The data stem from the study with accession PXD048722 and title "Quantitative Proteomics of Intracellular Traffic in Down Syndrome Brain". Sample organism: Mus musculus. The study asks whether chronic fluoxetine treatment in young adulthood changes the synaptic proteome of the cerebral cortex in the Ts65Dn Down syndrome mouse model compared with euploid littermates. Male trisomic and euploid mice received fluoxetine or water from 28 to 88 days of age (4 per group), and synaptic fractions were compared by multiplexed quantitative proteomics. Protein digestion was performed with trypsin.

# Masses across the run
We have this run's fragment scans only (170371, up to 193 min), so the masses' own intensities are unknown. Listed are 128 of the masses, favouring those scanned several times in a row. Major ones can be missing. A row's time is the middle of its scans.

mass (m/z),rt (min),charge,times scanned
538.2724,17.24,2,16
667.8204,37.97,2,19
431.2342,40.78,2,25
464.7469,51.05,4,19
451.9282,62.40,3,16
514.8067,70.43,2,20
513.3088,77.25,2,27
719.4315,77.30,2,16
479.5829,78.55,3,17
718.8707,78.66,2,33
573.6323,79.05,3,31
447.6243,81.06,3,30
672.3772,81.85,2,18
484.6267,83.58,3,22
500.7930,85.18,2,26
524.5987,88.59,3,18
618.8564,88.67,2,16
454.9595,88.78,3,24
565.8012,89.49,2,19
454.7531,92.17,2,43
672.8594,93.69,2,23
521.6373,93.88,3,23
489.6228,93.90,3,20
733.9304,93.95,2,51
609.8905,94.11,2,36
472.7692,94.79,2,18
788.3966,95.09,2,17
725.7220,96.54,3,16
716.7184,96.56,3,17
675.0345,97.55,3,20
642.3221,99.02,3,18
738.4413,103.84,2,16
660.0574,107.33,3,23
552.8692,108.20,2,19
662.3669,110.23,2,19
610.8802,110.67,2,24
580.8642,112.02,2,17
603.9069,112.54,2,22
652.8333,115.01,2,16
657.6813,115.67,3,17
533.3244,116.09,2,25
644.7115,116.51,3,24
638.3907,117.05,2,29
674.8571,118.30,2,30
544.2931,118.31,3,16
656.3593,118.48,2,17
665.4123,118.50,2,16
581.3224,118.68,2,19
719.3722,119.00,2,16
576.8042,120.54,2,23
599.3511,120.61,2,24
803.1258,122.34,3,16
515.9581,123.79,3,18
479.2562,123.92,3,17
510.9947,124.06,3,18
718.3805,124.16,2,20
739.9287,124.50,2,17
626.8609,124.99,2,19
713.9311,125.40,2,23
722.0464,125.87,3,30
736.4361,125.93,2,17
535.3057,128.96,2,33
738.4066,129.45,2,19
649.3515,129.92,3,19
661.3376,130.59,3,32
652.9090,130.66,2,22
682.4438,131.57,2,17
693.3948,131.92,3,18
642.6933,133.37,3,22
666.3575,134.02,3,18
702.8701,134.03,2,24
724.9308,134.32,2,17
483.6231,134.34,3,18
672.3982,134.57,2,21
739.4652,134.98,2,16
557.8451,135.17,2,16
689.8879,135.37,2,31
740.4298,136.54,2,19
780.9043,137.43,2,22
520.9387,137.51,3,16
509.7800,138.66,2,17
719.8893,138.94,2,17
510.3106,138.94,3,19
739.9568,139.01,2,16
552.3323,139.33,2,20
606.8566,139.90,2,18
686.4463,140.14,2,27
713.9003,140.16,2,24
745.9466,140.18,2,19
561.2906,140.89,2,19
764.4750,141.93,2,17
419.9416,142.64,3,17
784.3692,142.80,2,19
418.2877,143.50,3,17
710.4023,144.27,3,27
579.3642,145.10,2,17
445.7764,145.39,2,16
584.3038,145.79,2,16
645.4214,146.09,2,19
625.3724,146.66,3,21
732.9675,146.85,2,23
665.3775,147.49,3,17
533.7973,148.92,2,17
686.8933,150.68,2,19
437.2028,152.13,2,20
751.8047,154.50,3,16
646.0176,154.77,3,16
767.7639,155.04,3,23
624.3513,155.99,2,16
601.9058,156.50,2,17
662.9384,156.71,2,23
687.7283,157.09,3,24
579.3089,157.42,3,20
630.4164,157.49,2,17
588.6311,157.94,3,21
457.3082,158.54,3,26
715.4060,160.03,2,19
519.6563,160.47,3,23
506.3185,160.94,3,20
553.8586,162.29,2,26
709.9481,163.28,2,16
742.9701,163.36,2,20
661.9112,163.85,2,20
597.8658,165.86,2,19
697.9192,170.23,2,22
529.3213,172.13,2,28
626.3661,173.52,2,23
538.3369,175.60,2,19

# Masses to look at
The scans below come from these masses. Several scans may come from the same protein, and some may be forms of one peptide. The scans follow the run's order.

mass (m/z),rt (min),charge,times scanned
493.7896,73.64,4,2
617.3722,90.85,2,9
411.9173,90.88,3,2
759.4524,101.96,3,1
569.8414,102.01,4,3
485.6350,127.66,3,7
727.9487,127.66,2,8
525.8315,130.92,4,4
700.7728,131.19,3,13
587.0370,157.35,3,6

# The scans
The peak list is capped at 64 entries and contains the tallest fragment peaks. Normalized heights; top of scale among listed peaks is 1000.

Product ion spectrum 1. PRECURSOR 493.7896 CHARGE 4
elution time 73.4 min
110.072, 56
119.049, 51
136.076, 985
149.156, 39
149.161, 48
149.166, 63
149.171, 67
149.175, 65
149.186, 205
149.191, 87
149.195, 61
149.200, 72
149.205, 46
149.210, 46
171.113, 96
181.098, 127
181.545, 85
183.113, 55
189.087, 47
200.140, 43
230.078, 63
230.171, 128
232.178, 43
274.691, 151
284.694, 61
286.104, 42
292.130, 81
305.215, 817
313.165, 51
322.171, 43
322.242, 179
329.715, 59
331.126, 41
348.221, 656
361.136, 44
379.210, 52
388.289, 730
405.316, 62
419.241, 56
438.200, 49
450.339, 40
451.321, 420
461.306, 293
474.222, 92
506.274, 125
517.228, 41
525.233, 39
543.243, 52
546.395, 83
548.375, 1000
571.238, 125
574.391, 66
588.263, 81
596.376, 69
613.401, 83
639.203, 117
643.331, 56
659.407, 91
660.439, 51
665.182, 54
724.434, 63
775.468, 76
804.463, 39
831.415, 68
Explained peaks: y1 451.321, y2 548.375, y2(2+) 274.691, b2 171.113, b5 474.222, b6 588.263, y3-NH3 659.407, b6-NH3 571.238, TDN internal 331.126, GSTD internal 361.136, NIK(tmtpro) internal 660.439, K(tmtpro)YQ internal 724.434, DNIK(tmtpro) internal 775.468, immonium Y 136.076, intact tag 305.215
Call: IGSTDNIK(tmtpro)YQPK(tmtpro) (moderate)
Protein: Microtubule-associated protein 2 (Map2, P20357), if the peptide is right

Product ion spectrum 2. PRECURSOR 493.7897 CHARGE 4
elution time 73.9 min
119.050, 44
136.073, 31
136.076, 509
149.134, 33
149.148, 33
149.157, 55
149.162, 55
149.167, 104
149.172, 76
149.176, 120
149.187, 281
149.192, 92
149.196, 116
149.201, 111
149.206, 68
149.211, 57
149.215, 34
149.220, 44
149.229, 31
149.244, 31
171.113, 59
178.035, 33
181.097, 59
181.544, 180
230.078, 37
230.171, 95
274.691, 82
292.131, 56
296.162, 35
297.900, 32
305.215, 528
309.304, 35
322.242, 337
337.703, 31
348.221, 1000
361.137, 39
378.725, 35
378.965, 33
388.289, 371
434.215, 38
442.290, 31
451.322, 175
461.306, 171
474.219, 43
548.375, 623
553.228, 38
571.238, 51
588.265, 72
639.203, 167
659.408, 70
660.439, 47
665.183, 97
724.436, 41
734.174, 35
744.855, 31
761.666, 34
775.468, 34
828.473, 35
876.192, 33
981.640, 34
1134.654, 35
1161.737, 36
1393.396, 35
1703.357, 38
Explained peaks: y1 451.322, y2 548.375, y2(2+) 274.691, b2 171.113, b5 474.219, b6 588.265, y3-NH3 659.408, b6-NH3 571.238, GSTD internal 361.137, NIK(tmtpro) internal 660.439, K(tmtpro)YQ internal 724.436, DNIK(tmtpro) internal 775.468, immonium Y 136.076, intact tag 305.215
Call: IGSTDNIK(tmtpro)YQPK(tmtpro) (moderate)
Protein: Microtubule-associated protein 2 (Map2, P20357), if the peptide is right

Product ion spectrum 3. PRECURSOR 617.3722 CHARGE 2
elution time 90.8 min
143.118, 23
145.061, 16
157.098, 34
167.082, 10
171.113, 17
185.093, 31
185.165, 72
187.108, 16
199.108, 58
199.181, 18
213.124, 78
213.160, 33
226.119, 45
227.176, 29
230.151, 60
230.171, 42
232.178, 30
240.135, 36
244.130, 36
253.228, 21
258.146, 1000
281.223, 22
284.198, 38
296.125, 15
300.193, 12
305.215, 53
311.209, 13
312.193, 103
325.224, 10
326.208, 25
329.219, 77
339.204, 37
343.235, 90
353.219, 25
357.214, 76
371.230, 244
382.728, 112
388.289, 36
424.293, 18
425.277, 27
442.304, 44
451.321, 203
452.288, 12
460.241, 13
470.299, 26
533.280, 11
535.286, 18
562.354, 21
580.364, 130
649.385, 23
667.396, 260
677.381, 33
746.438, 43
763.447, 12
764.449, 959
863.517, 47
Explained peaks: y1 451.321, y2 580.364, y3 667.396, y4 764.449, y4(2+) 382.728, y5 863.517, b2 145.061, b3 258.146, b4 371.230, b5 470.299, y2-H2O 562.354, y3-H2O 649.385, y4-H2O 746.438, b3-H2O 240.135, b4-H2O 353.219, b5-H2O 452.288, a3 230.151, a4 343.235, a5 442.304, GI-CO internal 143.118, PS-CO internal 157.098, PS-H2O internal 167.082, GI internal 171.113, PS internal 185.093, LV-CO internal 185.165, IL-CO internal 199.181, LV internal 213.160, IL internal 227.176, GIL internal 284.198, intact tag 305.215
Call: SGILVPSEK(tmtpro) (very strong)
Protein: Microtubule-associated protein 2 (Map2, P20357)

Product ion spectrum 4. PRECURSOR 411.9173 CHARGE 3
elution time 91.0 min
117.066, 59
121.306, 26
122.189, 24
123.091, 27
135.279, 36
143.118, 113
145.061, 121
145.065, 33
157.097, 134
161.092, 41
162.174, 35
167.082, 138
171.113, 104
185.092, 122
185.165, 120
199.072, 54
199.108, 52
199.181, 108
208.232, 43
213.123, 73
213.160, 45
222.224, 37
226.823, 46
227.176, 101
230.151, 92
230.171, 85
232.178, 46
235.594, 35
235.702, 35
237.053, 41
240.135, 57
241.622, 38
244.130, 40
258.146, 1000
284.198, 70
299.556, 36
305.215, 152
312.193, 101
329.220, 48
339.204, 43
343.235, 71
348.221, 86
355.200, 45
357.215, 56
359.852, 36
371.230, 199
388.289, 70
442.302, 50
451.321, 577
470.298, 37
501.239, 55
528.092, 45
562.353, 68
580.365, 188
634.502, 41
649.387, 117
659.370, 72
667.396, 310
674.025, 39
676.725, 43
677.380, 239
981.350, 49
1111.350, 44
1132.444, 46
The same neutral mass as scan 3, in a different charge state and at about the same time. Shared peaks include scan 3's b2, b3, b4, b5, y1, y2 and y3.
Explained peaks: y1 451.321, y2 580.365, y3 667.396, b2 145.061, b3 258.146, b4 371.230, b5 470.298, y2-H2O 562.353, y3-H2O 649.387, b3-H2O 240.135, a2 117.066, a3 230.151, a4 343.235, a5 442.302, GI-CO internal 143.118, PS-CO internal 157.097, PS-H2O internal 167.082, GI internal 171.113, PS internal 185.092, LV-CO internal 185.165, IL-CO internal 199.181, LV internal 213.160, IL internal 227.176, GIL internal 284.198, intact tag 305.215
Call: SGILVPSEK(tmtpro) (very strong)
Protein: Microtubule-associated protein 2 (Map2, P20357)

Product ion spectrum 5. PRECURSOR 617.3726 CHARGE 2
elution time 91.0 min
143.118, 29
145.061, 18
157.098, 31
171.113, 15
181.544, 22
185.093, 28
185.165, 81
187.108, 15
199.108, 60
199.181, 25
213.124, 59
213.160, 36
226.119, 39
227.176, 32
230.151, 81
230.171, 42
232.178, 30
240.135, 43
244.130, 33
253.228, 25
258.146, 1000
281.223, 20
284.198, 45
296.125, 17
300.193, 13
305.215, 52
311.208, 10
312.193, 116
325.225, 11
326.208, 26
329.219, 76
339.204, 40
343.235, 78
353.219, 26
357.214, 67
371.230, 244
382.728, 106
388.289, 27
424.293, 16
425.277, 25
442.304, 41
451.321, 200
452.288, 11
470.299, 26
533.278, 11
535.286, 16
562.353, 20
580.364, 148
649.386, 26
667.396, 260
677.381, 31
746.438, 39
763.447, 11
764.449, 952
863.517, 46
The same neutral mass as scan 4, at another charge and at about the same time. Shared peaks include that scan's b2, b3, b4, b5, y1, y2 and y3.
Explained peaks: y1 451.321, y2 580.364, y3 667.396, y4 764.449, y4(2+) 382.728, y5 863.517, b2 145.061, b3 258.146, b4 371.230, b5 470.299, y2-H2O 562.353, y3-H2O 649.386, y4-H2O 746.438, b3-H2O 240.135, b4-H2O 353.219, b5-H2O 452.288, a3 230.151, a4 343.235, a5 442.304, GI-CO internal 143.118, PS-CO internal 157.098, GI internal 171.113, PS internal 185.093, LV-CO internal 185.165, IL-CO internal 199.181, LV internal 213.160, IL internal 227.176, GIL internal 284.198, intact tag 305.215
Call: SGILVPSEK(tmtpro) (very strong)
Protein: Microtubule-associated protein 2 (Map2, P20357)

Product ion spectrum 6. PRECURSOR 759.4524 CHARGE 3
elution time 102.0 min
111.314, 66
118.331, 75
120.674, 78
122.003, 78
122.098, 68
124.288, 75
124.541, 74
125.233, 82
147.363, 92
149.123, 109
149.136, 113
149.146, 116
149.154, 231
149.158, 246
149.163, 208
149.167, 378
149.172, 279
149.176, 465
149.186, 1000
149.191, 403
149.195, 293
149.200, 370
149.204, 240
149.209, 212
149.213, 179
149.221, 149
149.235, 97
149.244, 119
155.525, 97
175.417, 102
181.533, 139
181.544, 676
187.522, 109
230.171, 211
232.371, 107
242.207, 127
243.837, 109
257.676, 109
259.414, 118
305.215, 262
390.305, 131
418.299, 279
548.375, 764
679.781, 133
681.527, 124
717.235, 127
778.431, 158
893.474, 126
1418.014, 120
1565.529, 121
Explained peaks: y2 548.375, b1 418.299, b5 778.431, a1 390.305, intact tag 305.215
Call: (tmtpro)-IGSTDNIK(tmtpro)YQPK(tmtpro) (strong)
Protein: Microtubule-associated protein 2 (Map2, P20357)

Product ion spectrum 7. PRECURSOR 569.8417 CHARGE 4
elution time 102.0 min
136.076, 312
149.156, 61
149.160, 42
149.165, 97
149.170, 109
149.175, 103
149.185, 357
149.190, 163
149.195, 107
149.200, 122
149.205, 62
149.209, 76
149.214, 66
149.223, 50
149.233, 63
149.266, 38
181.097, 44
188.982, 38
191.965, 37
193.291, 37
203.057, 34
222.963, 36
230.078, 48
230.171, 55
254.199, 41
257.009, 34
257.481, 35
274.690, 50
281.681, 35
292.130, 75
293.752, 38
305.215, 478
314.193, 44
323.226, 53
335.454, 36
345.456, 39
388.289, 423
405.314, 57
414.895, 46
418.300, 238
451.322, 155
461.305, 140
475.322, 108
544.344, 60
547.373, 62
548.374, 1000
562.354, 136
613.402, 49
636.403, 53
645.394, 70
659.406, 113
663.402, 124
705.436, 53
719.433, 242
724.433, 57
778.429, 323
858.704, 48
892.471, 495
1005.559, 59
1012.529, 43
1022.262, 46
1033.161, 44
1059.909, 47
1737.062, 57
Same neutral mass as scan 6, at another charge and at about the same time. Shared peaks include scan 6's b1, b5 and y2.
Explained peaks: y1 451.322, y2 548.374, y2(2+) 274.690, y5(2+) 636.403, b1 418.300, b2 475.322, b3 562.354, b4 663.402, b5 778.429, b6 892.471, b7 1005.559, b8(2+) 719.433, y3-NH3 659.406, b3-H2O 544.344, b4-H2O 645.394, DN internal 230.078, YQ internal 292.130, K(tmtpro)YQ internal 724.433, immonium Y 136.076, intact tag 305.215
Call: (tmtpro)-IGSTDNIK(tmtpro)YQPK(tmtpro) (very strong)
Protein: Microtubule-associated protein 2 (Map2, P20357)

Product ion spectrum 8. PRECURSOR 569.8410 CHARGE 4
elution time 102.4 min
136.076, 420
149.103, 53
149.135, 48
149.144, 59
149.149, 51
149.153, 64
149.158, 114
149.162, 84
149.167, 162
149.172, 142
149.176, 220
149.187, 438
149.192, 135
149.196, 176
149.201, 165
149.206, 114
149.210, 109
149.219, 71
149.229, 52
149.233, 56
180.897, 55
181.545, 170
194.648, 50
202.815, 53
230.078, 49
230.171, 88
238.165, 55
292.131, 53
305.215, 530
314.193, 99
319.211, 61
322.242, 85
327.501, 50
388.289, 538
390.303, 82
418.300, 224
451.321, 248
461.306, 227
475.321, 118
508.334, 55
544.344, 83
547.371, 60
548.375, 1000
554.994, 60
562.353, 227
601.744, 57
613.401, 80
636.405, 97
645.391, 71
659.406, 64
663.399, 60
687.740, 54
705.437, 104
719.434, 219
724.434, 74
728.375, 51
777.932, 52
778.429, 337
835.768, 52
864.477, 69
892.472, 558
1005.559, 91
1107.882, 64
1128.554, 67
The same neutral mass as scan 6, at another charge and at about the same time. Recurring here: scan 6's b1, b5 and y2.
Explained peaks: y1 451.321, y2 548.375, y5(2+) 636.405, b1 418.300, b2 475.321, b3 562.353, b4 663.399, b5 778.429, b6 892.472, b7 1005.559, b8(2+) 719.434, y3-NH3 659.406, b3-H2O 544.344, b4-H2O 645.391, a1 390.303, a6 864.477, DN internal 230.078, YQ internal 292.131, K(tmtpro)YQ internal 724.434, immonium Y 136.076, intact tag 305.215
Call: (tmtpro)-IGSTDNIK(tmtpro)YQPK(tmtpro) (very strong)
Protein: Microtubule-associated protein 2 (Map2, P20357)

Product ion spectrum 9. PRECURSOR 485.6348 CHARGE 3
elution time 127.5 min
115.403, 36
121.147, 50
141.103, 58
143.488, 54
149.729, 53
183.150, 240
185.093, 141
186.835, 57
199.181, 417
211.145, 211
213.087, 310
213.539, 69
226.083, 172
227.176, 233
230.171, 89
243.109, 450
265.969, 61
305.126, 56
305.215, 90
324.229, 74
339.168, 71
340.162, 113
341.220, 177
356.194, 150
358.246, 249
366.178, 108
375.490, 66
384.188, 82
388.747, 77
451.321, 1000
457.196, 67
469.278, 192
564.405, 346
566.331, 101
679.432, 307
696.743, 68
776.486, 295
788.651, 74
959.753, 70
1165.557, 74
Explained peaks: y1 451.321, y2 564.405, y3 679.432, y4 776.486, y4(2+) 388.747, b2 227.176, b3 341.220, b4 469.278, b5 566.331, a2 199.181, PL-CO internal 183.150, PD-CO internal 185.093, PL internal 211.145, PD internal 213.087, NQ internal 243.109, NQP internal 340.162, INQ internal 356.194, intact tag 305.215
Call: LINQPLPDLK(tmtpro) (very strong)
Protein: Microtubule-associated protein 2 (Map2, P20357)

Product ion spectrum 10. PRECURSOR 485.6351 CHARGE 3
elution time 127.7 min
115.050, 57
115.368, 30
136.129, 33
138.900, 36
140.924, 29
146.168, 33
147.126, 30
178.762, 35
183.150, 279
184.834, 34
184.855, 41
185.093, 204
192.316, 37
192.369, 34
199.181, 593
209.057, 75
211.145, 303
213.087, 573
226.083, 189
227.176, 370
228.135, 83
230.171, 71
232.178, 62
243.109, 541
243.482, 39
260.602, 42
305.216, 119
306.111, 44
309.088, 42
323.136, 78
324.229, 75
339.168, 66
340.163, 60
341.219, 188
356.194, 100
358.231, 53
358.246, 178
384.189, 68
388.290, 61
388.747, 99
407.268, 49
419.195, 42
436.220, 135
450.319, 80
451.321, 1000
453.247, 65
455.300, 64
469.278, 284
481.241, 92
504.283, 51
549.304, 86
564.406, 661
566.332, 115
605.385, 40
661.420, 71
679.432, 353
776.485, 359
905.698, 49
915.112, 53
Same precursor as scan 9 and at about the same time. Recurring here: that scan's b3, b4, b5, y1, y2, y3, y4 and y4(2+).
Explained peaks: y1 451.321, y2 564.406, y3 679.432, y4 776.485, y4(2+) 388.747, b2 227.176, b3 341.219, b4 469.278, b5 566.332, y3-H2O 661.420, b5-NH3 549.304, a2 199.181, PL-CO internal 183.150, PD-CO internal 185.093, PL internal 211.145, PD internal 213.087, IN internal 228.135, NQ internal 243.109, NQP internal 340.163, INQ internal 356.194, INQP internal 453.247, intact tag 305.216
Call: LINQPLPDLK(tmtpro) (very strong)
Protein: Microtubule-associated protein 2 (Map2, P20357)

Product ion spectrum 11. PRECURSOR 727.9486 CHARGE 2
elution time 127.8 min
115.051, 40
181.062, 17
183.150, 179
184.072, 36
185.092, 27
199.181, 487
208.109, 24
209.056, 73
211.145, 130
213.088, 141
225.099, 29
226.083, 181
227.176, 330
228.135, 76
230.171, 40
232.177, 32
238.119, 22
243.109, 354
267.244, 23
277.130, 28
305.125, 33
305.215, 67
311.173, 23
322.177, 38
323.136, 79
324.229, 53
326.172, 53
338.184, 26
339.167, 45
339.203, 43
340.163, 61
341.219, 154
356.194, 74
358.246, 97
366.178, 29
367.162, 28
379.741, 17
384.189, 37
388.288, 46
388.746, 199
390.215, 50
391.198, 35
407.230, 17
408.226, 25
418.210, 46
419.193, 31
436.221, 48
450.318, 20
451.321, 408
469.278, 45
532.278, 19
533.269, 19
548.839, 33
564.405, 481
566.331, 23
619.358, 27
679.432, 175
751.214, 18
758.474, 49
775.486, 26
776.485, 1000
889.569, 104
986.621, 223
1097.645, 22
The same neutral mass as scan 9, at another charge and at about the same time. Recurring here: that scan's b2, b3, b4, b5, y1, y2, y3 and y4.
Explained peaks: y1 451.321, y2 564.405, y3 679.432, y4 776.485, y5 889.569, y6 986.621, b2 227.176, b3 341.219, b4 469.278, b5 566.331, y4-H2O 758.474, y7-NH3 1097.645, y7-H2O(2+) 548.839, a2 199.181, PL-CO internal 183.150, PD-CO internal 185.092, PL internal 211.145, PD internal 213.088, IN internal 228.135, NQ internal 243.109, LPD internal 326.172, QPL internal 339.203, NQP internal 340.163, INQ internal 356.194, intact tag 305.215
Call: LINQPLPDLK(tmtpro) (very strong)
Protein: Microtubule-associated protein 2 (Map2, P20357)

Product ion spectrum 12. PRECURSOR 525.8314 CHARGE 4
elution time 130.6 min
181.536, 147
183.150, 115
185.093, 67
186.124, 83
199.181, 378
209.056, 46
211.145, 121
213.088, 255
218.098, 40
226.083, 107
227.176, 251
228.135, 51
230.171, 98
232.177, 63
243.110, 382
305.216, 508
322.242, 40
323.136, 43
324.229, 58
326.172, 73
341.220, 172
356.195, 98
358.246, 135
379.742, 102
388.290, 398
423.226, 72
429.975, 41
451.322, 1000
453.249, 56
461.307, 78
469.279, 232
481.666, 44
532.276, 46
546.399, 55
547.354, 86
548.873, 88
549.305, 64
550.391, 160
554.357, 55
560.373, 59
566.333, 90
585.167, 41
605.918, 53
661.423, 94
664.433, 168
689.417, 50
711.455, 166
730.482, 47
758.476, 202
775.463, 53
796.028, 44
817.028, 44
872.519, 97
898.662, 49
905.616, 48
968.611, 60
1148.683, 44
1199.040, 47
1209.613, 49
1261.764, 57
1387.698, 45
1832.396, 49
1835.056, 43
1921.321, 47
Against scan 10, the neutral mass is about 645.41 Da heavier. The peaks in common include scan 10's b2, b3, b4, b5 and y1. Moved by the same mass, divided by the ion's charge: scan 10's y4(2+) to 711.455 (y7(2+) here).
Explained peaks: y1 451.322, y2 550.391, y3 664.433, y4(2+) 548.873, y7(2+) 711.455, b2 227.176, b3 341.220, b4 469.279, b5 566.333, b5-NH3 549.305, a2 199.181, LPD internal 326.172, INQ internal 356.195, PLPD internal 423.226, INQP internal 453.249, DLK(tmtpro) internal 661.423, PDLK(tmtpro) internal 758.476, DLK(tmtpro)N internal 775.463, PDLK(tmtpro)N internal 872.519, PLPDLK(tmtpro) internal 968.611, intact tag 305.216
Call: LINQPLPDLK(tmtpro)NVK(tmtpro) (very strong)
Protein: Microtubule-associated protein 2 (Map2, P20357)

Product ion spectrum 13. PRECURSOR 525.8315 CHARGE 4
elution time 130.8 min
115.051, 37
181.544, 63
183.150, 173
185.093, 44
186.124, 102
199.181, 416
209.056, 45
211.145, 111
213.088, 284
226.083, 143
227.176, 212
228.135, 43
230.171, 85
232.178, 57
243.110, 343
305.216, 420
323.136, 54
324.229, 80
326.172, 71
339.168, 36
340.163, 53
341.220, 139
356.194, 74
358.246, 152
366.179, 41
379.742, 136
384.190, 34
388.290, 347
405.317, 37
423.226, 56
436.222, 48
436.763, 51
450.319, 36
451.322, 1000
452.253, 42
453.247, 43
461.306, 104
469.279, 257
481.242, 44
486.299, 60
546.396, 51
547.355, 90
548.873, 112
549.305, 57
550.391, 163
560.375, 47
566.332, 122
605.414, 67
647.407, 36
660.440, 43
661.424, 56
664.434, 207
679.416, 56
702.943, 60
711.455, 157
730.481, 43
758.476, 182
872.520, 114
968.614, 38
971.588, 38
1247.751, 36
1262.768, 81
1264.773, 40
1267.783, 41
The same precursor as scan 12 and at about the same time. Shared peaks include that scan's b3, b4, b5, y1, y2, y3, y4(2+) and y7(2+).
Explained peaks: y1 451.322, y2 550.391, y3 664.434, y4(2+) 548.873, y5(2+) 605.414, y7(2+) 711.455, b2 227.176, b3 341.220, b4 469.279, b5 566.332, b6 679.416, y3-NH3 647.407, y7-NH3(2+) 702.943, b4-NH3 452.253, b5-NH3 549.305, a2 199.181, PL-CO internal 183.150, PD-CO internal 185.093, PL internal 211.145, PD internal 213.088, IN internal 228.135, NQ internal 243.110, LPD internal 326.172, NQP internal 340.163, INQ internal 356.194, PLPD internal 423.226, INQP internal 453.247, LK(tmtpro) internal 546.396, K(tmtpro)N internal 547.355, LK(tmtpro)N internal 660.440, DLK(tmtpro) internal 661.424, PDLK(tmtpro) internal 758.476, PDLK(tmtpro)N internal 872.520, PLPDLK(tmtpro) internal 968.614, PDLK(tmtpro)NV internal 971.588, intact tag 305.216
Call: LINQPLPDLK(tmtpro)NVK(tmtpro) (very strong)
Protein: Microtubule-associated protein 2 (Map2, P20357)

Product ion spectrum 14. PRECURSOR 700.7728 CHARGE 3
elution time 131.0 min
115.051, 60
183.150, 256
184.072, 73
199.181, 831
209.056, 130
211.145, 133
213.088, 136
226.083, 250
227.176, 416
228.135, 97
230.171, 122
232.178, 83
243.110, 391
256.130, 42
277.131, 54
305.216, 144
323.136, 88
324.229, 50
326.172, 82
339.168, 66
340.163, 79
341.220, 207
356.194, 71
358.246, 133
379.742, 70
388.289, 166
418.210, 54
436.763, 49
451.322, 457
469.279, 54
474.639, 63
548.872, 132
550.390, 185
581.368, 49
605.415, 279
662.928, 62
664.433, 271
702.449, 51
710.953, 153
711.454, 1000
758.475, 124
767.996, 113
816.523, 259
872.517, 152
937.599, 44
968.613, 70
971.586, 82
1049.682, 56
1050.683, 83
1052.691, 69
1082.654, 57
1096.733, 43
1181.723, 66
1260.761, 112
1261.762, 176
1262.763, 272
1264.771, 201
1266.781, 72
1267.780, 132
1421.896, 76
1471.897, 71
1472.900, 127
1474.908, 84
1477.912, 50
The same neutral mass as scan 12, in a different charge state and at about the same time. The peaks in common include that scan's b2, b3, b4, y1, y2, y3, y4(2+) and y7(2+).
Explained peaks: y1 451.322, y2 550.390, y3 664.433, y4 1096.733, y4(2+) 548.872, y5(2+) 605.415, y6(2+) 662.928, y7 1421.896, y7(2+) 711.454, y8(2+) 767.996, y9(2+) 816.523, b2 227.176, b3 341.220, b4 469.279, y7-H2O(2+) 702.449, a2 199.181, PL-CO internal 183.150, PL internal 211.145, PD internal 213.088, IN internal 228.135, NQ internal 243.110, LPD internal 326.172, NQP internal 340.163, INQ internal 356.194, PDLK(tmtpro) internal 758.475, PDLK(tmtpro)N internal 872.517, PLPDLK(tmtpro) internal 968.613, PDLK(tmtpro)NV internal 971.586, intact tag 305.216
Call: LINQPLPDLK(tmtpro)NVK(tmtpro) (very strong)
Protein: Microtubule-associated protein 2 (Map2, P20357)

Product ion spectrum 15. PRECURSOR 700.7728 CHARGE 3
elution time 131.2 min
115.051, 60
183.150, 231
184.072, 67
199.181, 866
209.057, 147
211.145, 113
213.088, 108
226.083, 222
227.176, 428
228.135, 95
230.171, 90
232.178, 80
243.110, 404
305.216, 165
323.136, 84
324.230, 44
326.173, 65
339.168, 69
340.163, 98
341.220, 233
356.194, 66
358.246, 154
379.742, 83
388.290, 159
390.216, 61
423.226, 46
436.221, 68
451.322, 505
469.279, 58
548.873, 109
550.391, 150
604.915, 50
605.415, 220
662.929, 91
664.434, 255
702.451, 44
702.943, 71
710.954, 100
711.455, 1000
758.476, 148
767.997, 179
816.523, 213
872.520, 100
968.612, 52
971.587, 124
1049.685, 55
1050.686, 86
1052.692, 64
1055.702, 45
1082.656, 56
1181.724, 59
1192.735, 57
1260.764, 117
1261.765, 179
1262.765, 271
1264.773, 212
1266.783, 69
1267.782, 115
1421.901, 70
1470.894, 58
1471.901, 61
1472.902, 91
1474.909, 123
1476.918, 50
Same precursor as scan 14 and at about the same time. The peaks in common include that scan's y3, y4(2+), y5(2+), y6(2+), y7, y7(2+), y8(2+) and y9(2+).
Explained peaks: y1 451.322, y2 550.391, y3 664.434, y4(2+) 548.873, y5(2+) 605.415, y6(2+) 662.929, y7 1421.901, y7(2+) 711.455, y8(2+) 767.997, y9(2+) 816.523, b2 227.176, b3 341.220, b4 469.279, y7-H2O(2+) 702.451, y7-NH3(2+) 702.943, a2 199.181, PL-CO internal 183.150, PL internal 211.145, PD internal 213.088, IN internal 228.135, NQ internal 243.110, LPD internal 326.173, NQP internal 340.163, INQ internal 356.194, PLPD internal 423.226, PDLK(tmtpro) internal 758.476, PDLK(tmtpro)N internal 872.520, PLPDLK(tmtpro) internal 968.612, PDLK(tmtpro)NV internal 971.587, intact tag 305.216
Call: LINQPLPDLK(tmtpro)NVK(tmtpro) (very strong)
Protein: Microtubule-associated protein 2 (Map2, P20357)

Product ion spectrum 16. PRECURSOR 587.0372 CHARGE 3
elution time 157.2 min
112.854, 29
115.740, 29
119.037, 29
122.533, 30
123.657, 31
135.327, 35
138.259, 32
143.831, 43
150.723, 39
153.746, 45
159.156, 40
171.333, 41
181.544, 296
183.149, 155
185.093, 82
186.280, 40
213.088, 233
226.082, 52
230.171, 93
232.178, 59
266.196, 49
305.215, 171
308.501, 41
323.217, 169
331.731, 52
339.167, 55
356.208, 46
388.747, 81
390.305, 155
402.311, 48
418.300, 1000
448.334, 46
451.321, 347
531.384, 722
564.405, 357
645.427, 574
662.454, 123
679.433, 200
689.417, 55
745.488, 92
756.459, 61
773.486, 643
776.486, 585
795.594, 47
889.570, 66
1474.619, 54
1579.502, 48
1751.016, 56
Against scan 10, this peptide measures about 304.21 Da heavier. Shared peaks include that scan's y1, y2, y3, y4 and y4(2+). Shifted by that mass: that scan's b2 to 531.384, b3 to 645.427, b4 to 773.486.
Explained peaks: y1 451.321, y2 564.405, y3 679.433, y4 776.486, y4(2+) 388.747, y5 889.570, b1 418.300, b2 531.384, b3 645.427, b4 773.486, b4-NH3 756.459, a1 390.305, a4 745.488, PD-CO internal 185.093, PD internal 213.088, intact tag 305.215
Call: (tmtpro)-LINQPLPDLK(tmtpro) (very strong)
Protein: Microtubule-associated protein 2 (Map2, P20357)

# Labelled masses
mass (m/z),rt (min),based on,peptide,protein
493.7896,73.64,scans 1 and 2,IGSTDNIK(tmtpro)YQPK(tmtpro) (uncertain),"Map2, if the peptide is right"
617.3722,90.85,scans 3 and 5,SGILVPSEK(tmtpro),Map2
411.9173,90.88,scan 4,SGILVPSEK(tmtpro),Map2
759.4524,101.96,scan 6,(tmtpro)-IGSTDNIK(tmtpro)YQPK(tmtpro),Map2
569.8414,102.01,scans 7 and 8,(tmtpro)-IGSTDNIK(tmtpro)YQPK(tmtpro),Map2
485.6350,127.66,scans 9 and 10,LINQPLPDLK(tmtpro),Map2
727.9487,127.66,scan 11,LINQPLPDLK(tmtpro),Map2
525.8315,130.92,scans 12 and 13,LINQPLPDLK(tmtpro)NVK(tmtpro),Map2
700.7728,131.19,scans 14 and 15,LINQPLPDLK(tmtpro)NVK(tmtpro),Map2
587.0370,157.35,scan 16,(tmtpro)-LINQPLPDLK(tmtpro),Map2

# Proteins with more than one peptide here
- Scans 3, 4, 5, 6, 7, 8, 9, 10, 11, 12, 13, 14, 15 and 16: 4 peptides of Microtubule-associated protein 2 (Map2, P20357). These scans cover residues 1635-1643, 1663-1675 and 1678-1689 of its 1828 residues. Scans 1 and 2 may belong here too.